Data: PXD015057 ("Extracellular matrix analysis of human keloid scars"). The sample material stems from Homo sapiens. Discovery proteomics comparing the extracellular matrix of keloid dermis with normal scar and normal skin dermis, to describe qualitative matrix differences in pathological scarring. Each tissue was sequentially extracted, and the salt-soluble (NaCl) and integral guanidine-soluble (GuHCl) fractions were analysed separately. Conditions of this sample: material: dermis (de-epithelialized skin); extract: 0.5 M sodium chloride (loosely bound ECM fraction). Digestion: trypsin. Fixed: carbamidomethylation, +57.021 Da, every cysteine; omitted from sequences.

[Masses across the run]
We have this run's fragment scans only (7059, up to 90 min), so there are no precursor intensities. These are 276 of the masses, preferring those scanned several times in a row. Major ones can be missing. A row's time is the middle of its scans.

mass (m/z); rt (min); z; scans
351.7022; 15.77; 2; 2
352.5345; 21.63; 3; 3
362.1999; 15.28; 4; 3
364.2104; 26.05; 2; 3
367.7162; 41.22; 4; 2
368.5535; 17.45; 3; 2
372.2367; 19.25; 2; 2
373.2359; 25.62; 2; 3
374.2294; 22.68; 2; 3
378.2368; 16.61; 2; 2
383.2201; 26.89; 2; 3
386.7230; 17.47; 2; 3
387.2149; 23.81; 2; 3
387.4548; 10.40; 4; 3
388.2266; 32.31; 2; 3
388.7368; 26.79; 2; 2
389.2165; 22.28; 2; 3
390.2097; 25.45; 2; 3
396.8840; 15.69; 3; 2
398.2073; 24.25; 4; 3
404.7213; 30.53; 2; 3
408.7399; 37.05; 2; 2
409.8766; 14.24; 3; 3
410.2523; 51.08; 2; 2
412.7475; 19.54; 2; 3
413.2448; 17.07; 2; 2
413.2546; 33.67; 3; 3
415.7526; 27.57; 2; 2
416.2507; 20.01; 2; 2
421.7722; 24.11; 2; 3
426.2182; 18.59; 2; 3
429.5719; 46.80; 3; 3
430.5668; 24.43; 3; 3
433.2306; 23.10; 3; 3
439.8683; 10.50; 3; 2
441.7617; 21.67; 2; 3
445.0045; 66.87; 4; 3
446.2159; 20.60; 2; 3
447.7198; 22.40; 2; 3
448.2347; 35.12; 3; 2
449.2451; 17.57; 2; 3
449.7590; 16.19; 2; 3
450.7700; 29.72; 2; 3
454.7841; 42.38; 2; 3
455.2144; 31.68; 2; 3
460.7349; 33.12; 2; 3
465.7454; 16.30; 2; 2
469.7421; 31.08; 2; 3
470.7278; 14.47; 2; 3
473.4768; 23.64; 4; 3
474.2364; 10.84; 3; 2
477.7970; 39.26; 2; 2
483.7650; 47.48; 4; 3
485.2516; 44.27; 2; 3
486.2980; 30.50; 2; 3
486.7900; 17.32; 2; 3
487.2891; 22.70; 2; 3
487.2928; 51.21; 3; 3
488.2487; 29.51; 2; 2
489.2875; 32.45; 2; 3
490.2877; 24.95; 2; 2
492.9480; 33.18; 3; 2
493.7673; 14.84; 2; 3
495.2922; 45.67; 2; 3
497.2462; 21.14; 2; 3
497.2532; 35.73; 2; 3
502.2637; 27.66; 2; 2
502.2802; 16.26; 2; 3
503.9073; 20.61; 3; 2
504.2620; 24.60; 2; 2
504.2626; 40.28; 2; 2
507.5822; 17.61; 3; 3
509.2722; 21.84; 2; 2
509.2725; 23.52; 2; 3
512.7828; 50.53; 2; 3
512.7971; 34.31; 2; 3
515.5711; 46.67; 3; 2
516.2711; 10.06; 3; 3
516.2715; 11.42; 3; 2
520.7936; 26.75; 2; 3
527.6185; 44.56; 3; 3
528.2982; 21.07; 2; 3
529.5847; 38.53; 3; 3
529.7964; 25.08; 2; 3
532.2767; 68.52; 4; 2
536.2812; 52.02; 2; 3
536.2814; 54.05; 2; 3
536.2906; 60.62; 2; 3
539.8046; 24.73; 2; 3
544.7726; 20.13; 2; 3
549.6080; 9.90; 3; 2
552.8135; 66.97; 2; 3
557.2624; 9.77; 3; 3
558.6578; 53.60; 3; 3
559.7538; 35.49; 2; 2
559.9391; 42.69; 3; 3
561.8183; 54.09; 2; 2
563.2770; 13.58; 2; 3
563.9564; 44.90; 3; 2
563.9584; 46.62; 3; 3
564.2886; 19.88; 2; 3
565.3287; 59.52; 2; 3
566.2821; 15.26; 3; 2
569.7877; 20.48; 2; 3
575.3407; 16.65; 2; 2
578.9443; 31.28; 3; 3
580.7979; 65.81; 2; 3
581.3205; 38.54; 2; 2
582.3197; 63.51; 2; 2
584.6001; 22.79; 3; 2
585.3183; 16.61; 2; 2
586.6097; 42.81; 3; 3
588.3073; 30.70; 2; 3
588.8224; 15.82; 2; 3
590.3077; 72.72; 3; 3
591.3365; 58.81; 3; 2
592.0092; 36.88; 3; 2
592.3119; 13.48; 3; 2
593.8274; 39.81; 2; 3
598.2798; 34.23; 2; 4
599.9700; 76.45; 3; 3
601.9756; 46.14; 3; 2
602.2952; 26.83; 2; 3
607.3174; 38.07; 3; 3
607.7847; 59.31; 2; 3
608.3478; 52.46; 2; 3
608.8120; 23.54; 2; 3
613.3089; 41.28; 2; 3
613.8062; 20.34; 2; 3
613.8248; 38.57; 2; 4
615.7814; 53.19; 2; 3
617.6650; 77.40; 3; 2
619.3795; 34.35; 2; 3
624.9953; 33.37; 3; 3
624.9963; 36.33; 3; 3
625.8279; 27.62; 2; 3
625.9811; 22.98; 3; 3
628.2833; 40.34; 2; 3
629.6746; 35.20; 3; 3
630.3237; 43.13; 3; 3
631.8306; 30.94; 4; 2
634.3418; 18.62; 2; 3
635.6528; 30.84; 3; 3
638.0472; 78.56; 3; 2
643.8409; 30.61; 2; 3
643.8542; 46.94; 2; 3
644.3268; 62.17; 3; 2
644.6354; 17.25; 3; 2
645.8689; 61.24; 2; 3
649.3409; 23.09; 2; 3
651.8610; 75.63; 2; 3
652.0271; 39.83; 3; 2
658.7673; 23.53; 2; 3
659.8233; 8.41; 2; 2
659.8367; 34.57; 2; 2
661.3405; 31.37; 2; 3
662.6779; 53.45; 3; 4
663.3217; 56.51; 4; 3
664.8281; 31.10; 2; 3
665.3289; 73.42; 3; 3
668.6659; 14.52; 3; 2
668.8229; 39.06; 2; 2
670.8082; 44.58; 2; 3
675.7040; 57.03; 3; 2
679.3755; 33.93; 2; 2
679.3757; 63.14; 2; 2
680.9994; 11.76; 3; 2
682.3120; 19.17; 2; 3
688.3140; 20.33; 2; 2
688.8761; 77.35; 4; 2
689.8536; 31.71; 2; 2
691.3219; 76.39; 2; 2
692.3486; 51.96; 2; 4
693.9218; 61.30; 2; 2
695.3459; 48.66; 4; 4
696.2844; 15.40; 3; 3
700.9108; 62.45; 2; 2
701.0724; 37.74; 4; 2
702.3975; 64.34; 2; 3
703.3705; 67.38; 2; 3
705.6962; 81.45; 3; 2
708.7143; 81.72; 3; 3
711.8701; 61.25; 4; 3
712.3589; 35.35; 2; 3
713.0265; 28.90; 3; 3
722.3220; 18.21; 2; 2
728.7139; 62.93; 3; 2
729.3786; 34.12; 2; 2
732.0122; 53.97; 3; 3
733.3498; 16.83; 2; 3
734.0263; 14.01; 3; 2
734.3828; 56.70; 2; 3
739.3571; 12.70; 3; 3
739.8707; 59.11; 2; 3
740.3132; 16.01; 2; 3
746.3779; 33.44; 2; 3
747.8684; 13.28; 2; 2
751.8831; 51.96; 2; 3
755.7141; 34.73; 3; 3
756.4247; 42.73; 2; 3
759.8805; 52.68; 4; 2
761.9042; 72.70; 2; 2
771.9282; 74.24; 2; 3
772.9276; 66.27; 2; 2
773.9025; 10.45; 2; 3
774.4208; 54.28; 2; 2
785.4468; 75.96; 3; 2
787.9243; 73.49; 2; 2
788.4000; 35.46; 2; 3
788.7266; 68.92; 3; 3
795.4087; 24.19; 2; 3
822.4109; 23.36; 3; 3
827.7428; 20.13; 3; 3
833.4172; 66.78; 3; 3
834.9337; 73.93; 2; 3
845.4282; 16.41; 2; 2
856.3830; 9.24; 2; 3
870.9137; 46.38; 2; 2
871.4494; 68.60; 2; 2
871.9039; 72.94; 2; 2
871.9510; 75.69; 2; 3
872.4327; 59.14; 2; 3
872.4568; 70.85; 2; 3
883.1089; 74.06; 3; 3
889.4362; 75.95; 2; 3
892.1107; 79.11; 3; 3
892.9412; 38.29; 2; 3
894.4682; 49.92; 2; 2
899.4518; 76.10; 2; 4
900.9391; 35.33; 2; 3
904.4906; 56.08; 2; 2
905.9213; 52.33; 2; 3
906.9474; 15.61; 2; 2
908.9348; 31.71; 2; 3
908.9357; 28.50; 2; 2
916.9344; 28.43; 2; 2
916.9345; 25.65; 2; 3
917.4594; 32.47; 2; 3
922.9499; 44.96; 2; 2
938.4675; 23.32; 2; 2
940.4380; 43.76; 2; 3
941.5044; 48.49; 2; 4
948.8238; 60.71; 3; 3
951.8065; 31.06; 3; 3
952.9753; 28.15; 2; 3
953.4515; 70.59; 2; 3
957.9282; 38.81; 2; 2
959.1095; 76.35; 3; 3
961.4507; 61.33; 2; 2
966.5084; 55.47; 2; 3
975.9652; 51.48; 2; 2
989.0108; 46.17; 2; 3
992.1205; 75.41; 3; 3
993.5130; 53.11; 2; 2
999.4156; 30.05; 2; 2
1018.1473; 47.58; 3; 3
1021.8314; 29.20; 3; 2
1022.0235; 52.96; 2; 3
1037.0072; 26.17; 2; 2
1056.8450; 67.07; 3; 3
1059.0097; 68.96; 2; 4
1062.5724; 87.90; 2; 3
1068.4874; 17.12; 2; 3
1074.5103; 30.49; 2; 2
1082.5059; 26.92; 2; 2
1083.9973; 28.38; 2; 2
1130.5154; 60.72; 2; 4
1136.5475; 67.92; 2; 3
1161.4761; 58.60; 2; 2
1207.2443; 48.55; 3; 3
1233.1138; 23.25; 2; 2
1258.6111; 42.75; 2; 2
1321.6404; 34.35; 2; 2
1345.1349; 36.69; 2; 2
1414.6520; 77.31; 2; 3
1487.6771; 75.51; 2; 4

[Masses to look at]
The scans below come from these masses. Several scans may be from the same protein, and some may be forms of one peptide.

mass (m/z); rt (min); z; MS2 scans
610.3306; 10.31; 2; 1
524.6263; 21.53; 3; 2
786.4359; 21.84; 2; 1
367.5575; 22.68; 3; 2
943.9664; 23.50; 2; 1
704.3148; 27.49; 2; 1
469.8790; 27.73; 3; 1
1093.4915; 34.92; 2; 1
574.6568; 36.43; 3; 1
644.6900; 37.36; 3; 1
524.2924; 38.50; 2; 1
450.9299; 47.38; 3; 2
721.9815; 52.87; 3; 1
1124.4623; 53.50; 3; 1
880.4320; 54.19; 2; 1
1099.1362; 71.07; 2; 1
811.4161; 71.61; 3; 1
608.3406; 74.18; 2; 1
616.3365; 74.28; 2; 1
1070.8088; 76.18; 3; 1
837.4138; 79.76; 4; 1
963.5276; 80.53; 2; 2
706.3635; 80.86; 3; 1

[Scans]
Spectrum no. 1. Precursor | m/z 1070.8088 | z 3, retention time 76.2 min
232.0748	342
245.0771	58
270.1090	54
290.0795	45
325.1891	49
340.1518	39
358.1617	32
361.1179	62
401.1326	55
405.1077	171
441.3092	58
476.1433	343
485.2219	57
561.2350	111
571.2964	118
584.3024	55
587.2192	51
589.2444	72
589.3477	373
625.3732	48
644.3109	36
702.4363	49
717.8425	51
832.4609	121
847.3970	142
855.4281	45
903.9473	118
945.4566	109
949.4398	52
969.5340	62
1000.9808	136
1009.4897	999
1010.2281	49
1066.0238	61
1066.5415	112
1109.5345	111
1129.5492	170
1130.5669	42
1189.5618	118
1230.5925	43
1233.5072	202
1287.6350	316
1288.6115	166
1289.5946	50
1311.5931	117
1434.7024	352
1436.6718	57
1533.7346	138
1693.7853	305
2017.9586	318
Peaks accounted for: 832.4609 (y(7)) | 969.5340 (y(8)) | 1129.5492 (y(9)) | 1230.5925 (y(10)) | 1287.6350 (y(11)) | 644.3109 (y(11)(2+)) | 1434.7024 (y(12)) | 717.8425 (y(12)(2+)) | 1533.7346 (y(13)) | 1693.7853 (y(14)) | 847.3970 (y(14)(2+)) | 903.9473 (y(15)(2+)) | 2017.9586 (y(17)) | 1009.4897 (y(17)(2+)) | 1066.0238 (y(18)(2+)) | 1109.5345 (y(19)(2+)) | 1189.5618 (y(20)(2+)) | 1311.5931 (y(22)(2+)) | 232.0748 (b(2)) | 361.1179 (b(3)) | 476.1433 (b(4)) | 1000.9808 (y(17)-17(2+)) | 245.0771 (internal ED) | 290.0795 (internal CE) | 340.1518 (internal EDI-18) | 358.1617 (internal EDI) | 405.1077 (internal CED)
Best hit: ACEDIDECSLPNICVFGTCHNLP[Oxidation]GLFR (40%); alternatively ACEDIDECSLPNICVFGTCH[Oxidation]NLPGLFR (15%)
The peaks do not settle the modification site.
From: Fibrillin-1 (FBN1, P35555), if the peptide is right

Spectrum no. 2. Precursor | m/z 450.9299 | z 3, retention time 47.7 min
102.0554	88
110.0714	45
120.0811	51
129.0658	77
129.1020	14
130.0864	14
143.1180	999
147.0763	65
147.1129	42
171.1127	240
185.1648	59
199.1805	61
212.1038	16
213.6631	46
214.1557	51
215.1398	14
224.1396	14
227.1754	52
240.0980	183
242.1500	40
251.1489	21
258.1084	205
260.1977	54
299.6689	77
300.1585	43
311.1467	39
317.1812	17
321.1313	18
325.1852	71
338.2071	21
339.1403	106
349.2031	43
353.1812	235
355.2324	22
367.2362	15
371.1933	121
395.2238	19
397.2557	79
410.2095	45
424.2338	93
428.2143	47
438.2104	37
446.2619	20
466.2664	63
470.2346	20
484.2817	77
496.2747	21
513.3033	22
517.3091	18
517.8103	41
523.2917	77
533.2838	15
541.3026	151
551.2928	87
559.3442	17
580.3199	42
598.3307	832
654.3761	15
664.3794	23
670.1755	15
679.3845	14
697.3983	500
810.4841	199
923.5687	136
Peaks accounted for: 147.1129 (y(1)) | 260.1977 (y(2)) | 397.2557 (y(3)) | 598.3307 (y(6)) | 299.6689 (y(6)(2+)) | 697.3983 (y(7)) | 349.2031 (y(7)(2+)) | 923.5687 (y(9)) | 171.1127 (b(2)) | 300.1585 (b(3)) | 428.2143 (b(4)) | 541.3026 (b(5)) | 654.3761 (b(6)) | 129.1020 (y(1)-18) | 130.0864 (y(1)-17) | 580.3199 (y(6)-18) | 679.3845 (y(7)-18) | 517.3091 (y(10)-18(2+)) | 523.2917 (b(5)-18) | 143.1180 (a(2)) | 513.3033 (a(5)) | 199.1805 (internal LL-28) | 214.1557 (internal QL-28) | 227.1754 (internal LL) | 240.0980 (internal EQ-18) | 242.1500 (internal QL) | 251.1489 (internal HL) | 258.1084 (internal EQ) | 339.1403 (internal GGSH) | 353.1812 (internal LEQ-18) | 355.2324 (internal QLL) | 371.1933 (internal LEQ) | 102.0554 (E immonium) | 110.0714 (H immonium)
Best hit: GLEQLLVGGSHLK (99%)
From: Collagen alpha-1(VI) chain (COL6A1, P12109)

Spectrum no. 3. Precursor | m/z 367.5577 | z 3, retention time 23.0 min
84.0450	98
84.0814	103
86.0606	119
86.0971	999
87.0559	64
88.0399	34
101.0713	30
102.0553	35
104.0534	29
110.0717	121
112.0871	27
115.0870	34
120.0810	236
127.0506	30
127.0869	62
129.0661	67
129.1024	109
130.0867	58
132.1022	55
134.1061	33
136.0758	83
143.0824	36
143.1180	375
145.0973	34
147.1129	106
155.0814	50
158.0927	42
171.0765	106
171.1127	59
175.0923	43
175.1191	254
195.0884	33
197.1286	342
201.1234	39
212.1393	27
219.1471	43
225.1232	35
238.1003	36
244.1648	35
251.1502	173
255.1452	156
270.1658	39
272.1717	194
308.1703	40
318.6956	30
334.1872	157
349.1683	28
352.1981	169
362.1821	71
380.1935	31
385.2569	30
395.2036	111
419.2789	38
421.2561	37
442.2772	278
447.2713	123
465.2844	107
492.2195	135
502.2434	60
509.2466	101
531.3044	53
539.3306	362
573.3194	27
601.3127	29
Peaks accounted for: 175.1191 (y(1)) | 272.1717 (y(2)) | 385.2569 (y(3)) | 442.2772 (y(4)) | 539.3306 (y(5)) | 270.1658 (y(5)(2+)) | 318.6956 (y(6)(2+)) | 251.1502 (b(2)) | 352.1981 (b(3)) | 465.2844 (b(4)) | 158.0927 (y(1)-17) | 255.1452 (y(2)-17) | 334.1872 (b(3)-18) | 447.2713 (b(4)-18) | 127.0869 (internal PG-28) | 143.1180 (internal GL-28) | 155.0814 (internal PG) | 171.1127 (internal GL) | 86.0971 (L/I immonium) | 110.0717 (H immonium) | 112.0871 (R-17 immonium)
Best hit: LHTLPPGLPR (99%)
From: Podocan (PODN, Q7Z5L7)

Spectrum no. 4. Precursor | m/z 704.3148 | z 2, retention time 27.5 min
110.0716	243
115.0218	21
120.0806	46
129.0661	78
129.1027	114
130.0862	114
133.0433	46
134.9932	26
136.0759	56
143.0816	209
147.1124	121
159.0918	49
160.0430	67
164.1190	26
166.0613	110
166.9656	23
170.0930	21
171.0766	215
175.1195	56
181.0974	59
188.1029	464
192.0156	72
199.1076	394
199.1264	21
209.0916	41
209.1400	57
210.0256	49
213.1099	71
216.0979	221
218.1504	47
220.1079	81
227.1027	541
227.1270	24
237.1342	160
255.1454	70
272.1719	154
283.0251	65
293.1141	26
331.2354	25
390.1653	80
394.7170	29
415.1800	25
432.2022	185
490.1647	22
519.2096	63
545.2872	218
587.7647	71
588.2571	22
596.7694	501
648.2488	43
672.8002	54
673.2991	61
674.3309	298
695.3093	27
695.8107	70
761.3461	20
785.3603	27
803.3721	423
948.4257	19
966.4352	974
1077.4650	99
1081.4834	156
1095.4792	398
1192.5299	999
Peaks accounted for: 175.1195 (y(1)) | 272.1719 (y(2)) | 432.2022 (y(3)) | 545.2872 (y(4)) | 674.3309 (y(5)) | 803.3721 (y(6)) | 966.4352 (y(7)) | 1095.4792 (y(8)) | 1192.5299 (y(9)) | 596.7694 (y(9)(2+)) | 216.0979 (b(2)) | 255.1454 (y(2)-17) | 415.1800 (y(3)-17) | 785.3603 (y(6)-18) | 948.4257 (y(7)-18) | 1077.4650 (y(8)-18) | 587.7647 (y(9)-18(2+)) | 588.2571 (y(9)-17(2+)) | 188.1029 (a(2)) | 695.3093 (prec-18(2+)) | 181.0974 (internal TP-18) | 199.1076 (internal TP) | 209.0916 (internal PE-18) | 227.1027 (internal PE) | 293.1141 (internal EY) | 390.1653 (internal PEY) | 519.2096 (internal PEYE) | 648.2488 (internal PEYEE) | 133.0433 (C(cam) immonium) | 136.0759 (Y immonium)
Best hit: NTPEYEELCPR (99%)
From: Fibrillin-1 (FBN1, P35555)

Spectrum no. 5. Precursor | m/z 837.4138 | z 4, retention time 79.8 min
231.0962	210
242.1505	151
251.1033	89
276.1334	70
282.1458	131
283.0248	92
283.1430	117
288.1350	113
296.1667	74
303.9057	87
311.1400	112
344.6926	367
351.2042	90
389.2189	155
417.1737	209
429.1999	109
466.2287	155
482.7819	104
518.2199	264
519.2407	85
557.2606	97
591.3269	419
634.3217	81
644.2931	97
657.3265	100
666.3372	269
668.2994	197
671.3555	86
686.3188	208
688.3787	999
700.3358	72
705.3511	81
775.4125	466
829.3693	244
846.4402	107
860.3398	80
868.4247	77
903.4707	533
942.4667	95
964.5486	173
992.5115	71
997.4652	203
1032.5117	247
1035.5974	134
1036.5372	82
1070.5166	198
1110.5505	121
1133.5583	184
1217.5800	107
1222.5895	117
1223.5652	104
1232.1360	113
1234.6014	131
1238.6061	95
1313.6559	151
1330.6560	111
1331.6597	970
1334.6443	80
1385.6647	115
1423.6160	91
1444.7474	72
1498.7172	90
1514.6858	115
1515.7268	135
Peaks accounted for: 591.3269 (y(5)) | 296.1667 (y(5)(2+)) | 688.3787 (y(6)) | 344.6926 (y(6)(2+)) | 775.4125 (y(7)) | 846.4402 (y(8)) | 903.4707 (y(9)) | 1032.5117 (y(10)) | 1133.5583 (y(11)) | 1234.6014 (y(12)) | 1331.6597 (y(13)) | 666.3372 (y(13)(2+)) | 1444.7474 (y(14)) | 231.0962 (b(2)) | 417.1737 (b(3)) | 518.2199 (b(4)) | 686.3188 (b(6)) | 1222.5895 (b(12)) | 1514.6858 (b(14)) | 671.3555 (y(6)-17) | 1217.5800 (y(12)-17) | 1313.6559 (y(13)-18) | 657.3265 (y(13)-18(2+)) | 668.2994 (b(6)-18) | 242.1505 (internal IQ) | 276.1334 (internal QF) | 282.1458 (internal SPP) | 288.1350 (internal WT) | 351.2042 (internal PGPV) | 389.2189 (internal IQF) | 429.1999 (internal PTTE) | 466.2287 (internal PGPVD) | 557.2606 (internal PTTEGA)
Best hit: TEWTPAPGPVDAYEIQFIPTTEGASPPFTAR (99%)
From: Tenascin-X (TNXB, P22105)

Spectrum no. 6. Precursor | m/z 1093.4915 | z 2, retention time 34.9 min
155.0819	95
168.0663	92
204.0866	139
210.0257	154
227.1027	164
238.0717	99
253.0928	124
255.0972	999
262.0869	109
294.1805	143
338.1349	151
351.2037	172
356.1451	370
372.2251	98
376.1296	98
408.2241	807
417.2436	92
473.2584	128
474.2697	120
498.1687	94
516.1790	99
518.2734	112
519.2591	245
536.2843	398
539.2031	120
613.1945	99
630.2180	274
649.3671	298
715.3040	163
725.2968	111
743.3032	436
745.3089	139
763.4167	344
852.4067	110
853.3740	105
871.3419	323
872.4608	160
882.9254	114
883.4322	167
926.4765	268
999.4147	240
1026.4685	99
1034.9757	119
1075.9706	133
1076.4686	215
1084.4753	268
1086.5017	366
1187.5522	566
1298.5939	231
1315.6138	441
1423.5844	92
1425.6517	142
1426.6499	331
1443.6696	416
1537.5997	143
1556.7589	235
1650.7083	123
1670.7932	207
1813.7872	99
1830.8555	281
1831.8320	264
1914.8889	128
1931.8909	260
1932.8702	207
Peaks accounted for: 294.1805 (y(2)) | 351.2037 (y(3)) | 408.2241 (y(4)) | 536.2843 (y(5)) | 649.3671 (y(6)) | 763.4167 (y(7)) | 926.4765 (y(8)) | 1086.5017 (y(9)) | 1187.5522 (y(10)) | 1315.6138 (y(11)) | 1443.6696 (y(12)) | 1556.7589 (y(13)) | 1670.7932 (y(14)) | 1830.8555 (y(15)) | 1931.8909 (y(16)) | 1034.9757 (y(17)(2+)) | 253.0928 (b(2)) | 519.2591 (y(5)-17) | 1298.5939 (y(11)-17) | 1425.6517 (y(12)-18) | 1426.6499 (y(12)-17) | 1813.7872 (y(15)-17) | 1026.4685 (y(17)-17(2+)) | 262.0869 (internal TC) | 376.1296 (internal TCN)
Best hit: N[Deamidated]HTCNLQQTCYNLQGGFK selected as M+2 (80%); alternatively NHTCNLQQTCYNLQGGFK selected as M+3 (10%)
The 1 Da shift has two readings: isotope or deamidation.
From: Fibulin-5 (FBLN5, Q9UBX5)

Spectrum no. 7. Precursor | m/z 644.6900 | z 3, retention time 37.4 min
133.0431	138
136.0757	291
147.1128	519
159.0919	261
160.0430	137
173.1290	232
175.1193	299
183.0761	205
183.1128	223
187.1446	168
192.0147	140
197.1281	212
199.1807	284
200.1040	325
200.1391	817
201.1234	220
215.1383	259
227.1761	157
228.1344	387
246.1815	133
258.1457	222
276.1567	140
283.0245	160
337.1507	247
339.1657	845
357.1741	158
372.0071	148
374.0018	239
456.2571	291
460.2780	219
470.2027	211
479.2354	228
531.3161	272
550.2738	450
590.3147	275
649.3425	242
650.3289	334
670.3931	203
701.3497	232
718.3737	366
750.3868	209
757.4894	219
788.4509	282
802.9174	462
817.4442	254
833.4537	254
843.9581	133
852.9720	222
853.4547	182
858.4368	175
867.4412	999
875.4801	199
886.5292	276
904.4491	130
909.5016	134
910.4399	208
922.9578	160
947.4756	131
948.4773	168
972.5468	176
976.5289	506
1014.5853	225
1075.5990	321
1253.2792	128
Peaks accounted for: 147.1128 (y(1)) | 276.1567 (y(2)) | 460.2780 (y(4)) | 531.3161 (y(5)) | 757.4894 (y(7)) | 886.5292 (y(8)) | 1014.5853 (y(9)) | 228.1344 (b(2)) | 357.1741 (b(3)) | 258.1457 (y(2)-18) | 339.1657 (b(3)-18) | 200.1391 (a(2))
Best hit: NLEKN[Deamidated]STKQEILAALEK selected as M+2 (85%)
From: Prosaposin (PSAP, P07602)

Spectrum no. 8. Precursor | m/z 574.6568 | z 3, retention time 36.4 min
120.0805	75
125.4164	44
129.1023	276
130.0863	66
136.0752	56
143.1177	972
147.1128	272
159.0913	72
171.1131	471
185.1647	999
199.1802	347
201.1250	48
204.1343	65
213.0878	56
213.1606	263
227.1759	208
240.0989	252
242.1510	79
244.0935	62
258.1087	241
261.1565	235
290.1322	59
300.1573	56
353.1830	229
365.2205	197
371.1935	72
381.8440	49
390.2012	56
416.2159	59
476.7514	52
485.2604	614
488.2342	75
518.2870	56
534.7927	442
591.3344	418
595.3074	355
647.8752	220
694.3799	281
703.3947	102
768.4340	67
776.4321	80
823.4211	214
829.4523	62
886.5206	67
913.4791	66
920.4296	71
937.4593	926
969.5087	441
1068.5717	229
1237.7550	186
Relative to scan 2, this peptide measures about 371.18 Da heavier. Shared peaks include that scan's b(2), b(3) and y(1). Moved by the same mass, divided by the ion's charge: that scan's y(3) to 768.4340 (y(6) here), y(6) to 969.5087 (y(9) here), y(6)(2+) to 485.2604 (y(9)(2+) here), y(7) to 1068.5717 (y(10) here), y(7)(2+) to 534.7927 (y(10)(2+) here).
Peaks accounted for: 147.1128 (y(1)) | 261.1565 (y(2)) | 390.2012 (y(3)) | 518.2870 (y(4)) | 768.4340 (y(6)) | 969.5087 (y(9)) | 485.2604 (y(9)(2+)) | 1068.5717 (y(10)) | 534.7927 (y(10)(2+)) | 591.3344 (y(11)(2+)) | 647.8752 (y(12)(2+)) | 776.4321 (y(14)(2+)) | 171.1131 (b(2)) | 300.1573 (b(3)) | 129.1023 (y(1)-18) | 130.0863 (y(1)-17) | 476.7514 (y(9)-17(2+)) | 703.3947 (y(13)-17(2+)) | 143.1177 (a(2)) | 185.1647 (internal LV-28) | 199.1802 (internal LL-28) | 213.1606 (internal LV) | 227.1759 (internal LL) | 240.0989 (internal EQ-18) | 242.1510 (internal QL) | 244.0935 (internal EN) | 258.1087 (internal EQ) | 353.1830 (internal LEQ-18) | 371.1935 (internal LEQ)
Best hit: GLEQLLVGGSHLKENK (99%)
From: Collagen alpha-1(VI) chain (COL6A1, P12109)

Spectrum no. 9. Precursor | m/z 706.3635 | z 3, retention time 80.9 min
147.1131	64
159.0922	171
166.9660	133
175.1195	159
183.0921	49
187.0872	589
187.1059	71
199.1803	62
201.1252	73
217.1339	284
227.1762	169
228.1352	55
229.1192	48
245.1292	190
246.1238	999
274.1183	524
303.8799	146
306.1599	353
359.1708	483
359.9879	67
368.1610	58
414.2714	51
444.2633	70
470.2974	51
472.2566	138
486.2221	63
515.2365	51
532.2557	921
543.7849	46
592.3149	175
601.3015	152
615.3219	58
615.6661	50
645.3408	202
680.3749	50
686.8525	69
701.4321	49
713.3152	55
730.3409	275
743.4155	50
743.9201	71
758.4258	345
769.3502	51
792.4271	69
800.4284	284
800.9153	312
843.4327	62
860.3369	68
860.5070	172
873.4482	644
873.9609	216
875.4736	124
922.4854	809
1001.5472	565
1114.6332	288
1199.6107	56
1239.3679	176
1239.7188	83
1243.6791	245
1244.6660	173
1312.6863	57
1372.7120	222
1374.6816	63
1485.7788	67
Peaks accounted for: 175.1195 (y(1)) | 306.1599 (y(2)) | 532.2557 (y(4)) | 645.3408 (y(5)) | 758.4258 (y(6)) | 873.4482 (y(7)) | 1001.5472 (y(8)) | 1114.6332 (y(9)) | 1243.6791 (y(10)) | 1372.7120 (y(11)) | 800.4284 (y(13)(2+)) | 873.9609 (y(14)(2+)) | 922.4854 (y(15)(2+)) | 274.1183 (b(2)) | 246.1238 (a(2)) | 199.1803 (internal LL-28) | 201.1252 (internal DL-28) | 217.1339 (internal PF-28) | 227.1762 (internal LL) | 228.1352 (internal NL) | 229.1192 (internal DL) | 245.1292 (internal PF) | 359.1708 (internal PFN) | 470.2974 (internal IKDL) | 472.2566 (internal PFNL) | 486.2221 (internal NLEE) | 601.3015 (internal PFNLE) | 730.3409 (internal PFNLEE) | 159.0922 (W immonium)
Best hit: SWPFNLEEIKDLLPEMR (99%)
From: Ribonuclease T2 (RNASET2, O00584)

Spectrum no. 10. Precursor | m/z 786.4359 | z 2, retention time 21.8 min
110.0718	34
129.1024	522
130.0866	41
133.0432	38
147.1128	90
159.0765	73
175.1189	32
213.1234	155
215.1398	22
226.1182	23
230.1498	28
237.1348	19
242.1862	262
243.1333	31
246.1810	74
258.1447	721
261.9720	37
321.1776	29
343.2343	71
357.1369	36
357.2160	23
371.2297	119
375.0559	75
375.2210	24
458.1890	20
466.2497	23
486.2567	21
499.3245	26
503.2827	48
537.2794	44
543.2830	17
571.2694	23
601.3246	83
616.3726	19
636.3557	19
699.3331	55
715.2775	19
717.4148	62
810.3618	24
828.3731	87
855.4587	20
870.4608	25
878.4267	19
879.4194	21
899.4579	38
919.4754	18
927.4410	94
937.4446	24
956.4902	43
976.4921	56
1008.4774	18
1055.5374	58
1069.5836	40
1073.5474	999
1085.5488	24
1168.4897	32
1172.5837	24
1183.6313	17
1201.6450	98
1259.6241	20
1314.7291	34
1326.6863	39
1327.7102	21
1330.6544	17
Peaks accounted for: 147.1128 (y(1)) | 246.1810 (y(2)) | 375.2210 (y(3)) | 503.2827 (y(4)) | 616.3726 (y(5)) | 717.4148 (y(6)) | 919.4754 (y(8)) | 976.4921 (y(9)) | 1073.5474 (y(10)) | 537.2794 (y(10)(2+)) | 1201.6450 (y(11)) | 601.3246 (y(11)(2+)) | 1314.7291 (y(12)) | 159.0765 (b(2)) | 258.1447 (b(3)) | 371.2297 (b(4)) | 499.3245 (b(5)) | 855.4587 (b(9)) | 1069.5836 (b(11)) | 1326.6863 (b(13)) | 129.1024 (y(1)-18) | 130.0866 (y(1)-17) | 357.2160 (y(3)-18) | 486.2567 (y(4)-17) | 1055.5374 (y(10)-18) | 1183.6313 (y(11)-18) | 230.1498 (a(3)) | 343.2343 (a(4)) | 215.1398 (internal TL) | 242.1862 (internal LK) | 458.1890 (internal PGSDT) | 571.2694 (internal PGSDTL)
Best hit: TGVLKPGSDTLQEVK (99%)
From: Chymase (CMA1, P23946)

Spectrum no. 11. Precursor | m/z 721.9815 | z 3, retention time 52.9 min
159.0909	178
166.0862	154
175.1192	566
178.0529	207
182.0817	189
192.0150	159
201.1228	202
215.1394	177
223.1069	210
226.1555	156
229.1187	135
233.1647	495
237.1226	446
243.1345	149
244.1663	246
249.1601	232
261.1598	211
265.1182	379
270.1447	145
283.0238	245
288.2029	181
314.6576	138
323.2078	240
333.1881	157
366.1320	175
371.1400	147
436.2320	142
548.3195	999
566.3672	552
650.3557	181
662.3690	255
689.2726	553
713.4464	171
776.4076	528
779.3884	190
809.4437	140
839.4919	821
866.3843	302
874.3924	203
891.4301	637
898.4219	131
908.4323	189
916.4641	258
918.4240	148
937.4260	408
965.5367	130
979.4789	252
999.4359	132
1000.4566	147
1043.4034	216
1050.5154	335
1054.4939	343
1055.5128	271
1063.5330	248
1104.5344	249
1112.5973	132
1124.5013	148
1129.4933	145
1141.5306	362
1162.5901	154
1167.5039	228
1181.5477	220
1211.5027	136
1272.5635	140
Peaks accounted for: 175.1192 (y(1)) | 288.2029 (y(2)) | 548.3195 (y(4)) | 662.3690 (y(5)) | 776.4076 (y(6)) | 891.4301 (y(7)) | 1054.4939 (y(8)) | 1141.5306 (y(9)) | 1272.5635 (y(10)) | 261.1598 (b(2)) | 1124.5013 (y(9)-17) | 233.1647 (a(2)) | 366.1320 (internal SYD)
Best hit: FLGSNDEEMSYDNNPYIR (99%)
From: Collagen alpha-1(V) chain (COL5A1, P20908)

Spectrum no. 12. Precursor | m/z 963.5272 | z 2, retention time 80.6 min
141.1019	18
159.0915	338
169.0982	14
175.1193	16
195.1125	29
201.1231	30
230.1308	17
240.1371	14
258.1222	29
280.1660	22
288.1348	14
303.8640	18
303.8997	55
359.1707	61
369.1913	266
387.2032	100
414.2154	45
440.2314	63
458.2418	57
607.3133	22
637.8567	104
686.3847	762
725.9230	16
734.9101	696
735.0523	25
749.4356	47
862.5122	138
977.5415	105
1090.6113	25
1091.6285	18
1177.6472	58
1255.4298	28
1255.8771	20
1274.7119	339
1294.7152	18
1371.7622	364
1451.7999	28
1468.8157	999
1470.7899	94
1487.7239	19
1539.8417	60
Peaks accounted for: 175.1193 (y(1)) | 749.4356 (y(6)) | 862.5122 (y(7)) | 977.5415 (y(8)) | 1090.6113 (y(9)) | 1274.7119 (y(11)) | 637.8567 (y(11)(2+)) | 1371.7622 (y(12)) | 686.3847 (y(12)(2+)) | 1468.8157 (y(13)) | 734.9101 (y(13)(2+)) | 1539.8417 (y(14)) | 201.1231 (b(2)) | 387.2032 (b(3)) | 458.2418 (b(4)) | 1451.7999 (y(13)-17) | 369.1913 (b(3)-18) | 440.2314 (b(4)-18) | 141.1019 (internal AP-28) | 169.0982 (internal AP) | 195.1125 (internal PP) | 230.1308 (internal WA-28) | 258.1222 (internal WA) | 288.1348 (internal TW) | 359.1707 (internal TWA) | 159.0915 (W immonium)
Best hit: VTWAPPPSIDLTNFLVR (99%)
From: Fibronectin (FN1, P02751)

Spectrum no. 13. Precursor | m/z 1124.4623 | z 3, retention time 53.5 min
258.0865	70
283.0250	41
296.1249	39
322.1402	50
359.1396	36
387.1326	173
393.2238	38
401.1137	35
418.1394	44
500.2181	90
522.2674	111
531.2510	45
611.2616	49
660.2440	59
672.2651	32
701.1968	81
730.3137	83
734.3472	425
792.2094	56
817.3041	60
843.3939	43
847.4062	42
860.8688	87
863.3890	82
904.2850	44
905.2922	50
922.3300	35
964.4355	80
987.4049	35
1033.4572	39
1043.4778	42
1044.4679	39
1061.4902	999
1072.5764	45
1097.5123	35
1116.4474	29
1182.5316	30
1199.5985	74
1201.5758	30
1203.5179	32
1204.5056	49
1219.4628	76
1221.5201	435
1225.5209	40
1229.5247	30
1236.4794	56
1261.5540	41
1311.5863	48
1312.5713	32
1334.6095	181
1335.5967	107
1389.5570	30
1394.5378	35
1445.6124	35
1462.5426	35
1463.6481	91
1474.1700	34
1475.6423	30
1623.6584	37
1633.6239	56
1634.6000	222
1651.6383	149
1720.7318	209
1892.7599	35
Peaks accounted for: 393.2238 (y(3)) | 522.2674 (y(4)) | 734.3472 (y(6)) | 863.3890 (y(7)) | 964.4355 (y(8)) | 1061.4902 (y(9)) | 531.2510 (y(9)(2+)) | 1221.5201 (y(10)) | 611.2616 (y(10)(2+)) | 1334.6095 (y(11)) | 1463.6481 (y(12)) | 1720.7318 (y(14)) | 860.8688 (y(14)(2+)) | 1225.5209 (y(21)(2+)) | 418.1394 (b(3)) | 922.3300 (b(7)) | 1236.4794 (b(10)) | 1651.6383 (b(14)) | 1043.4778 (y(9)-18) | 1044.4679 (y(9)-17) | 1203.5179 (y(10)-18) | 1204.5056 (y(10)-17) | 401.1137 (b(3)-17) | 792.2094 (b(6)-17) | 905.2922 (b(7)-17) | 1219.4628 (b(10)-17) | 1462.5426 (b(12)-17) | 1633.6239 (b(14)-18) | 1634.6000 (b(14)-17) | 359.1396 (internal CPT) | 387.1326 (internal PCE) | 500.2181 (internal PCEL) | 660.2440 (internal PCELC)
Best hit: QECCCALKGEGWGDPCELCPTEPDEAFR (90%)
From: Fibrillin-1 (FBN1, P35555)

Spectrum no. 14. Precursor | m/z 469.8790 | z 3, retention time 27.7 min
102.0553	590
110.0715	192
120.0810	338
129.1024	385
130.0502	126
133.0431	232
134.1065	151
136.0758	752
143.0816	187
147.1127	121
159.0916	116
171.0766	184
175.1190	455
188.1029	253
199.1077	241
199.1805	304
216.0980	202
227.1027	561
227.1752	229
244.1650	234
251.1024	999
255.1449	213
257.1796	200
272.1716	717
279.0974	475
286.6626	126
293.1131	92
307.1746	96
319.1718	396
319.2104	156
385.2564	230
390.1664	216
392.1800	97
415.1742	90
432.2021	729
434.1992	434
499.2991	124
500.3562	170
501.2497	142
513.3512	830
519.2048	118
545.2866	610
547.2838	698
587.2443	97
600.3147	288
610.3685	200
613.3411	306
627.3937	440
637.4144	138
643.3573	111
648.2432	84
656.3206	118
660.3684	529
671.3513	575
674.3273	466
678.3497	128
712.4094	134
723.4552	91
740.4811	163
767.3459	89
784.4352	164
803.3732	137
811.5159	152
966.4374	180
The same neutral mass as scan 4, in a different charge state and at about the same time. Shared peaks include scan 4's b(2), y(1), y(2), y(3), y(4), y(5), y(6) and y(7).
Peaks accounted for: 175.1190 (y(1)) | 272.1716 (y(2)) | 432.2021 (y(3)) | 545.2866 (y(4)) | 674.3273 (y(5)) | 803.3732 (y(6)) | 966.4374 (y(7)) | 216.0980 (b(2)) | 255.1449 (y(2)-17) | 415.1742 (y(3)-17) | 656.3206 (y(5)-18) | 587.2443 (b(5)-18) | 188.1029 (a(2)) | 390.1664 (internal PEY) | 519.2048 (internal PEYE) | 102.0553 (E immonium) | 133.0431 (C(cam) immonium) | 136.0758 (Y immonium)
Best hit: NTPEYEELCPR (99%)
From: Fibrillin-1 (FBN1, P35555)
Probable second peptide in the scan: DYLIDGSR, charge 2, m/z 469.73; its peaks: 279.0974 (b(2)) | 319.1718 (y(3)) | 392.1800 (b(3)) | 434.1992 (y(4)) | 547.2838 (y(5)) | 660.3684 (y(6))

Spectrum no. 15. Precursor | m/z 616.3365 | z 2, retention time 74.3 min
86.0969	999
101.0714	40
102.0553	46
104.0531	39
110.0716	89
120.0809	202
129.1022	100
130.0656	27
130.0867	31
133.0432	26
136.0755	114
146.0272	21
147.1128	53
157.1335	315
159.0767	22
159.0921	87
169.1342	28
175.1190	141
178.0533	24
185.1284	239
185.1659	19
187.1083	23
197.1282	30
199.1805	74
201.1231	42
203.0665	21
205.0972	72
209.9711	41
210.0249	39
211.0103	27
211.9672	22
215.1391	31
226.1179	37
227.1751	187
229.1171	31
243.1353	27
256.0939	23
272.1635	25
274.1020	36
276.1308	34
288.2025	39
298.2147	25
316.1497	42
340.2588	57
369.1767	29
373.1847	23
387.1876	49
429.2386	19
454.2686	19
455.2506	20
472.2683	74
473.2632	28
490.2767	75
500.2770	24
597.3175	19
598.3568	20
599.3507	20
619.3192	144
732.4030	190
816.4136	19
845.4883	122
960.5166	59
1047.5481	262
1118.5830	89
Peaks accounted for: 175.1190 (y(1)) | 288.2025 (y(2)) | 490.2767 (y(3)) | 619.3192 (y(4)) | 732.4030 (y(5)) | 845.4883 (y(6)) | 960.5166 (y(7)) | 1047.5481 (y(8)) | 1118.5830 (y(9)) | 185.1284 (b(2)) | 272.1635 (b(3)) | 387.1876 (b(4)) | 500.2770 (b(5)) | 472.2683 (y(3)-18) | 369.1767 (b(4)-18) | 157.1335 (a(2)) | 159.0767 (internal AS) | 199.1805 (internal LL-28) | 201.1231 (internal DL-28) | 203.0665 (internal SD) | 215.1391 (internal LE-28) | 227.1751 (internal LL) | 229.1171 (internal DL) | 243.1353 (internal LE) | 256.0939 (internal ASD-18) | 274.1020 (internal ASD) | 316.1497 (internal SDL) | 86.0969 (L/I immonium) | 102.0553 (E immonium) | 159.0921 (W immonium)
Best hit: LASDLLEW[Oxidation]IR (90%)
From: Alpha-actinin-4 (ACTN4, O43707) (or a close relative)

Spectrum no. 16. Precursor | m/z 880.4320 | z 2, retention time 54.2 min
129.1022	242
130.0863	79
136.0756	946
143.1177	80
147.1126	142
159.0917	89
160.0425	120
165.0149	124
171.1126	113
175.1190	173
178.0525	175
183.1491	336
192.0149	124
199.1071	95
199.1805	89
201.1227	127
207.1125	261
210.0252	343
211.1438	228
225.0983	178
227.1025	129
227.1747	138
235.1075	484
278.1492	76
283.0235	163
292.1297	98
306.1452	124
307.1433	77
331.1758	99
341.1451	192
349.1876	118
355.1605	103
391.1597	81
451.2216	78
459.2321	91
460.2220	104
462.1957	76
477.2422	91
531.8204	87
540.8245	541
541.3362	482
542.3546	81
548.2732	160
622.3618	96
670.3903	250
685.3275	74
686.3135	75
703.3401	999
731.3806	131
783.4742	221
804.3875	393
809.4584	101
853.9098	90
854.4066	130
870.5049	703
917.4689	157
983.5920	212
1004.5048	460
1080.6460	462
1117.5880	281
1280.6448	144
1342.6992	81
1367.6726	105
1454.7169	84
Peaks accounted for: 147.1126 (y(1)) | 349.1876 (y(2)) | 477.2422 (y(3)) | 703.3401 (y(5)) | 804.3875 (y(6)) | 917.4689 (y(7)) | 459.2321 (y(7)(2+)) | 1004.5048 (y(8)) | 1117.5880 (y(9)) | 1280.6448 (y(10)) | 1367.6726 (y(11)) | 1454.7169 (y(12)) | 235.1075 (b(2)) | 306.1452 (b(3)) | 129.1022 (y(1)-18) | 130.0863 (y(1)-17) | 331.1758 (y(2)-18) | 460.2220 (y(3)-17) | 685.3275 (y(5)-18) | 686.3135 (y(5)-17) | 462.1957 (b(5)-18) | 207.1125 (a(2)) | 278.1492 (a(3)) | 171.1126 (internal TP-28) | 199.1071 (internal TP) | 201.1227 (internal LS) | 227.1025 (internal PE) | 355.1605 (internal PEQ) | 451.2216 (internal SSYL) | 136.0756 (Y immonium) | 159.0917 (W immonium)
Best hit: YAASSYLSLTPEQW[Oxidation]K (90%)
From: Immunoglobulin lambda-1 light chain (P0DOX8) (or a close relative)

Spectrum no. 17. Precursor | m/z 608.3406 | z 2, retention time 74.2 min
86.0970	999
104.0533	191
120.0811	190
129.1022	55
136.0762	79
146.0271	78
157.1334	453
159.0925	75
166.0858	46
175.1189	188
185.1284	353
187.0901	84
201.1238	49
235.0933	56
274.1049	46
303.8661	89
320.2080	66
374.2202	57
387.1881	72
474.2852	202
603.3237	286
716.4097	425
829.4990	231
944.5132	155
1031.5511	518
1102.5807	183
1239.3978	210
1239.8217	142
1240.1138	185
Against scan 15, the neutral mass is about 15.99 Da lighter. The peaks in common include that scan's b(2), b(4) and y(1). Moved by the same mass: scan 15's y(3) to 474.2852, y(4) to 603.3237, y(5) to 716.4097, y(6) to 829.4990, y(7) to 944.5132.
Peaks accounted for: 175.1189 (y(1)) | 474.2852 (y(3)) | 603.3237 (y(4)) | 716.4097 (y(5)) | 829.4990 (y(6)) | 944.5132 (y(7)) | 1031.5511 (y(8)) | 1102.5807 (y(9)) | 185.1284 (b(2)) | 387.1881 (b(4)) | 157.1334 (a(2)) | 274.1049 (internal ASD) | 86.0970 (L/I immonium) | 159.0925 (W immonium)
Best hit: LASDLLEWIR (99%)
From: Alpha-actinin-4 (ACTN4, O43707) (or a close relative)

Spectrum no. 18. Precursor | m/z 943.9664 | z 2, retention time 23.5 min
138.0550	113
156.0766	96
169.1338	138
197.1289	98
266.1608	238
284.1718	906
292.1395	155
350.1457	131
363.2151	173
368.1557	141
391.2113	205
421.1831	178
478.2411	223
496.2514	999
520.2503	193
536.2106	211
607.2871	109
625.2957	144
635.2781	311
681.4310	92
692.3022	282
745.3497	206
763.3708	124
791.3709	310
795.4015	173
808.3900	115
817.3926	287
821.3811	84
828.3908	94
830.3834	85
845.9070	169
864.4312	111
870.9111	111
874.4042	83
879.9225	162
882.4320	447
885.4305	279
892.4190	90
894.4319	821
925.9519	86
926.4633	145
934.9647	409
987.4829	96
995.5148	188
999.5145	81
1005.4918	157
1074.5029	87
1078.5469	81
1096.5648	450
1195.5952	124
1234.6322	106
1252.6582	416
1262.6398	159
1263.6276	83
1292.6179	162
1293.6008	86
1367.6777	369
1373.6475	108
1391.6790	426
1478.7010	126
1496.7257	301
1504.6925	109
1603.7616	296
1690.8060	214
Peaks accounted for: 284.1718 (y(2)) | 496.2514 (y(4)) | 625.2957 (y(5)) | 795.4015 (y(7)) | 882.4320 (y(8)) | 995.5148 (y(9)) | 1096.5648 (y(10)) | 1252.6582 (y(12)) | 1367.6777 (y(13)) | 1496.7257 (y(14)) | 817.3926 (y(15)(2+)) | 1690.8060 (y(16)) | 845.9070 (y(16)(2+)) | 894.4319 (y(17)(2+)) | 197.1289 (b(2)) | 391.2113 (b(4)) | 520.2503 (b(5)) | 635.2781 (b(6)) | 692.3022 (b(7)) | 791.3709 (b(8)) | 892.4190 (b(9)) | 1005.4918 (b(10)) | 1262.6398 (b(13)) | 1391.6790 (b(14)) | 1603.7616 (b(16)) | 870.9111 (b(17)(2+)) | 266.1608 (y(2)-18) | 478.2411 (y(4)-18) | 607.2871 (y(5)-18) | 864.4312 (y(8)-18) | 1078.5469 (y(10)-18) | 1234.6322 (y(12)-18) | 1478.7010 (y(14)-18) | 808.3900 (y(15)-18(2+)) | 885.4305 (y(17)-18(2+)) | 874.4042 (b(9)-18) | 987.4829 (b(10)-18) | 169.1338 (a(2)) | 363.2151 (a(4)) | 763.3708 (a(8)) | 934.9647 (prec-18(2+)) | 292.1395 (internal PGH) | 350.1457 (internal PDH) | 421.1831 (internal PGHE) | 536.2106 (internal PGHED)
Best hit: VPGHEDGVTISGLEPDHK (99%)
From: Tenascin-X (TNXB, P22105)

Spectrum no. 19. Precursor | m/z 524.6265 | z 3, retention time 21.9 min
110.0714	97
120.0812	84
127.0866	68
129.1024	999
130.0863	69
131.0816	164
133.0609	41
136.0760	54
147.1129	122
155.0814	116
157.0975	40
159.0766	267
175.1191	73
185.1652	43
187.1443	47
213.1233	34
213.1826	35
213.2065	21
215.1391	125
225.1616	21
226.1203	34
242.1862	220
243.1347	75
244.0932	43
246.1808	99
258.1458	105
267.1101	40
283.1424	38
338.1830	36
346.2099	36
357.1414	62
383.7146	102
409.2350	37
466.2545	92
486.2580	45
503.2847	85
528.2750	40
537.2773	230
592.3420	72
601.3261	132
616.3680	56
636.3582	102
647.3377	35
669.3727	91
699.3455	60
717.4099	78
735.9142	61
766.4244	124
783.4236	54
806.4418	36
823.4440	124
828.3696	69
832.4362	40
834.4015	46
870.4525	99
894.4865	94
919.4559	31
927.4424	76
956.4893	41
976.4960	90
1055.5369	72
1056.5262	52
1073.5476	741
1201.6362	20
The same neutral mass as scan 10, in a different charge state and at about the same time. Shared peaks include scan 10's y(4), y(5), y(6), y(9), y(10), y(10)(2+), y(11) and y(11)(2+).
Peaks accounted for: 147.1129 (y(1)) | 246.1808 (y(2)) | 503.2847 (y(4)) | 616.3680 (y(5)) | 717.4099 (y(6)) | 832.4362 (y(7)) | 976.4960 (y(9)) | 1073.5476 (y(10)) | 537.2773 (y(10)(2+)) | 1201.6362 (y(11)) | 601.3261 (y(11)(2+)) | 735.9142 (y(14)(2+)) | 159.0766 (b(2)) | 258.1458 (b(3)) | 956.4893 (b(10)) | 129.1024 (y(1)-18) | 130.0863 (y(1)-17) | 486.2580 (y(4)-17) | 1055.5369 (y(10)-18) | 1056.5262 (y(10)-17) | 528.2750 (y(10)-18(2+)) | 131.0816 (a(2)) | 127.0866 (internal PG-28) | 155.0814 (internal PG) | 157.0975 (internal GV) | 187.1443 (internal TL-28) | 215.1391 (internal TL) | 242.1862 (internal LK) | 357.1414 (internal PGSD)
Best hit: TGVLKPGSDTLQEVK (99%)
From: Chymase (CMA1, P23946)

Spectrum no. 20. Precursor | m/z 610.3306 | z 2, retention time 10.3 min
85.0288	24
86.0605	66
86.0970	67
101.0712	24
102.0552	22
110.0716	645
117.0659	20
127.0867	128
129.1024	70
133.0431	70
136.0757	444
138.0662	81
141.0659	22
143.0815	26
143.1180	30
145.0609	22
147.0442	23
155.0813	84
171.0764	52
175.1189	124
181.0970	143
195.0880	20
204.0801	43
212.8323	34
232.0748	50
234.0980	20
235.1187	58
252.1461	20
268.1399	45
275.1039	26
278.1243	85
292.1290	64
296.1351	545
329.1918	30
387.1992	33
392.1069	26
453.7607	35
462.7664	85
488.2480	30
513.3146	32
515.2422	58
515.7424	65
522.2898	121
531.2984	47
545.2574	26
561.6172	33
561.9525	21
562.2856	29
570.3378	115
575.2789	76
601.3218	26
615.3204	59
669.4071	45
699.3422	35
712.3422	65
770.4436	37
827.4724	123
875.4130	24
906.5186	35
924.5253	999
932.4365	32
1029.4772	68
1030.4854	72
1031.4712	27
Peaks accounted for: 175.1189 (y(1)) | 513.3146 (y(5)) | 570.3378 (y(6)) | 669.4071 (y(7)) | 827.4724 (y(9)) | 924.5253 (y(10)) | 462.7664 (y(10)(2+)) | 531.2984 (y(11)(2+)) | 296.1351 (b(3)) | 906.5186 (y(10)-18) | 453.7607 (y(10)-18(2+)) | 522.2898 (y(11)-18(2+)) | 141.0659 (b(2)-18) | 278.1243 (b(3)-18) | 268.1399 (a(3)) | 601.3218 (prec-18(2+)) | 127.0867 (internal PG-28) | 155.0813 (internal PG) | 195.0880 (internal GH) | 235.1187 (internal HP) | 86.0970 (L/I immonium) | 110.0716 (H immonium)
Best hit: TGHPGTVGPAGIR (99%)
From: Collagen alpha-2(I) chain (COL1A2, P08123)
Probable second peptide in the scan: YQCACNPGYHSTPDR, charge 3, m/z 609.25; its peaks: 292.1290 (b(2)) | 387.1992 (y(3)) | 488.2480 (y(4)) | 575.2789 (y(5)) | 712.3422 (y(6)) | 1029.4772 (y(9))

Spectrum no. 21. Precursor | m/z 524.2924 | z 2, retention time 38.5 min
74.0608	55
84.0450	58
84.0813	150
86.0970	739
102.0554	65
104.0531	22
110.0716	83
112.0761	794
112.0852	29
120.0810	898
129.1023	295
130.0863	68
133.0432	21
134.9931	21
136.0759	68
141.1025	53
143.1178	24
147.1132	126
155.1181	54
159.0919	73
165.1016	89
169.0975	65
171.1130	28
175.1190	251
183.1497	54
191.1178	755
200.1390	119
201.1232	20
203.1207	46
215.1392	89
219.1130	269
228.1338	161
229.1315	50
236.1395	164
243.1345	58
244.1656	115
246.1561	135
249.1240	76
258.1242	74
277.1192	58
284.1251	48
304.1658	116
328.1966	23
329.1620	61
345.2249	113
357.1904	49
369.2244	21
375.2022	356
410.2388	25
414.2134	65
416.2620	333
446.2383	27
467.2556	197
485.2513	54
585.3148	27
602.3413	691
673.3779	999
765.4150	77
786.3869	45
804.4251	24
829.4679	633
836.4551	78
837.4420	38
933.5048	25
Peaks accounted for: 175.1190 (y(1)) | 345.2249 (y(3)) | 416.2620 (y(4)) | 673.3779 (y(6)) | 219.1130 (b(2)) | 328.1966 (y(3)-17) | 191.1178 (a(2)) | 143.1178 (internal GL-28) | 171.1130 (internal GL) | 258.1242 (internal WA) | 329.1620 (internal WAA) | 86.0970 (L/I immonium) | 120.0810 (F immonium) | 159.0919 (W immonium)
Best hit: AFRWAAGLR (75%); alternatively AFRAWAGLR (5%)
The order of two neighbouring residues is in doubt.
From: Zinc finger protein 142 (ZNF142, P52746), if the peptide is right

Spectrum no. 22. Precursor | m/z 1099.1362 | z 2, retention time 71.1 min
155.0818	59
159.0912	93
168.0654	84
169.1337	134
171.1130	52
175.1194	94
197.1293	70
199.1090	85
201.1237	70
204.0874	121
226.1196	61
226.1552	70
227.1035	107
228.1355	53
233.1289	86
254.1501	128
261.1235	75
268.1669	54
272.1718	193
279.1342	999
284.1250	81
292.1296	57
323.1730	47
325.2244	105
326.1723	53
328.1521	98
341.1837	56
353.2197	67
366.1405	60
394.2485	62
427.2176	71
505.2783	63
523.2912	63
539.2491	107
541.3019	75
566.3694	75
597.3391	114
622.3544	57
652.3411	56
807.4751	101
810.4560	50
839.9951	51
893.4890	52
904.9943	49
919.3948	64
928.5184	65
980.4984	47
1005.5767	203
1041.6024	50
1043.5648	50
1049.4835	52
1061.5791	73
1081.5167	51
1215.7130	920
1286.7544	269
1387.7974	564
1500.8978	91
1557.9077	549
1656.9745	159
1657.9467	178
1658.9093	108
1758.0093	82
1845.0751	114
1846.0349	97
Peaks accounted for: 175.1194 (y(1)) | 272.1718 (y(2)) | 597.3391 (y(5)) | 807.4751 (y(7)) | 1005.5767 (y(9)) | 1215.7130 (y(11)) | 1286.7544 (y(12)) | 1387.7974 (y(13)) | 1500.8978 (y(14)) | 1557.9077 (y(15)) | 1656.9745 (y(16)) | 1758.0093 (y(17)) | 1845.0751 (y(18)) | 254.1501 (b(3)) | 353.2197 (b(4)) | 541.3019 (b(6)) | 523.2912 (b(6)-18) | 622.3544 (b(7)-18) | 226.1552 (a(3)) | 325.2244 (a(4)) | 155.0818 (internal GP) | 169.1337 (internal PV-28) | 171.1130 (internal GI) | 197.1293 (internal PV) | 199.1090 (internal PT) | 201.1237 (internal TV) | 227.1035 (internal EP) | 326.1723 (internal PVE) | 341.1837 (internal GPVS)
Best hit: VGPVSTVGITAPLPTPLPVEPR (99%)
From: Tenascin-X (TNXB, P22105)

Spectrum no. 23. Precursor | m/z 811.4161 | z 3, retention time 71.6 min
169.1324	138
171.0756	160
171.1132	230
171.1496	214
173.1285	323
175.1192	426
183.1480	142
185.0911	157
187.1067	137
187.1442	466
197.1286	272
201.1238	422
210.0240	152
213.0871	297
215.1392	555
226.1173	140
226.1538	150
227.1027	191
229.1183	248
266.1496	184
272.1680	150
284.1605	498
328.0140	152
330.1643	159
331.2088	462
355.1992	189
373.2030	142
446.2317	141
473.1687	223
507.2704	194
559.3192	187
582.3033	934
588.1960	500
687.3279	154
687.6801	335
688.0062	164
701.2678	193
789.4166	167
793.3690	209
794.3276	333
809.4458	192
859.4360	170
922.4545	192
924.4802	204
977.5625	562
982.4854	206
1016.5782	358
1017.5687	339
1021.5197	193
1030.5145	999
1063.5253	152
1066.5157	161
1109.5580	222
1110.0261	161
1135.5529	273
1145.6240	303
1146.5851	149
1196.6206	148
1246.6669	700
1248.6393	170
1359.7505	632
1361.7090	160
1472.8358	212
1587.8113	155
Peaks accounted for: 175.1192 (y(1)) | 331.2088 (y(3)) | 446.2317 (y(4)) | 559.3192 (y(5)) | 1016.5782 (y(9)) | 1145.6240 (y(10)) | 1246.6669 (y(11)) | 1359.7505 (y(12)) | 1472.8358 (y(13)) | 924.4802 (y(16)(2+)) | 1030.5145 (y(18)(2+)) | 1109.5580 (y(20)(2+)) | 215.1392 (b(2)) | 373.2030 (b(4)) | 1021.5197 (y(18)-18(2+)) | 197.1286 (b(2)-18) | 284.1605 (b(3)-18) | 355.1992 (b(4)-18) | 187.1442 (a(2)) | 185.0911 (internal PD-28) | 201.1238 (internal DI-28) | 213.0871 (internal PD) | 229.1183 (internal DI) | 330.1643 (internal SEI) | 473.1687 (internal PDME) | 588.1960 (internal PDMED)
Best hit: ITSAPDMEDILTESEIKLDGVR (99%)
From: Translin-associated protein X (TSNAX, Q99598)

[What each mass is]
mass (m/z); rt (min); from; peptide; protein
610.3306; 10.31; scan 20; TGHPGTVGPAGIR; COL1A2
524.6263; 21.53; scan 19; TGVLKPGSDTLQEVK; CMA1
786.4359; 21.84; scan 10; TGVLKPGSDTLQEVK; CMA1
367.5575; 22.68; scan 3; LHTLPPGLPR; PODN
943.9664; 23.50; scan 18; VPGHEDGVTISGLEPDHK; TNXB
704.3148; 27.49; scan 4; NTPEYEELCPR; FBN1
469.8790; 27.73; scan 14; NTPEYEELCPR; FBN1
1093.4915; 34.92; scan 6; N[Deamidated]HTCNLQQTCYNLQGGFK selected as M+2 (uncertain); FBLN5
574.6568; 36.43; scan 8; GLEQLLVGGSHLKENK; COL6A1
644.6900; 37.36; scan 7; NLEKN[Deamidated]STKQEILAALEK selected as M+2; PSAP
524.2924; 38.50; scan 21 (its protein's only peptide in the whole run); AFRWAAGLR (uncertain); ZNF142, if the peptide is right (rests on one peptide)
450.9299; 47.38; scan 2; GLEQLLVGGSHLK; COL6A1
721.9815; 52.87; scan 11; FLGSNDEEMSYDNNPYIR; COL5A1
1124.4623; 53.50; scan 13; QECCCALKGEGWGDPCELCPTEPDEAFR; FBN1
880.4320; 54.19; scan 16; YAASSYLSLTPEQW[Oxidation]K; Immunoglobulin lambda-1 light chain (P0DOX8) (or a close relative)
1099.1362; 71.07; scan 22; VGPVSTVGITAPLPTPLPVEPR; TNXB
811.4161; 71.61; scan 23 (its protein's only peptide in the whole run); ITSAPDMEDILTESEIKLDGVR; TSNAX (rests on one peptide)
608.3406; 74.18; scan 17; LASDLLEWIR; ACTN4 (or a close relative)
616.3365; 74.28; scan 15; LASDLLEW[Oxidation]IR; ACTN4 (or a close relative)
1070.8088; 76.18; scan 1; ACEDIDECSLPNICVFGTCHNLP[Oxidation]GLFR (only a guess); FBN1, if the peptide is right
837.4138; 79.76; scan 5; TEWTPAPGPVDAYEIQFIPTTEGASPPFTAR; TNXB
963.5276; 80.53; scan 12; VTWAPPPSIDLTNFLVR; FN1
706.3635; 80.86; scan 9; SWPFNLEEIKDLLPEMR; RNASET2

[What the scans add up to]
- Scans 2 and 8: 2 peptides of Collagen alpha-1(VI) chain (COL6A1, P12109). These scans cover residues 136-151 of its 1028 residues.
- Scans 4, 13 and 14: 2 peptides of Fibrillin-1 (FBN1, P35555). These scans cover residues 1000-1010 and 2081-2108 of its 2871 residues. Scan 1 may belong here too.
- Scans 5, 18 and 22: 3 peptides of Tenascin-X (TNXB, P22105). These scans cover residues 767-797, 2240-2257 and 3243-3264 of its 4244 residues.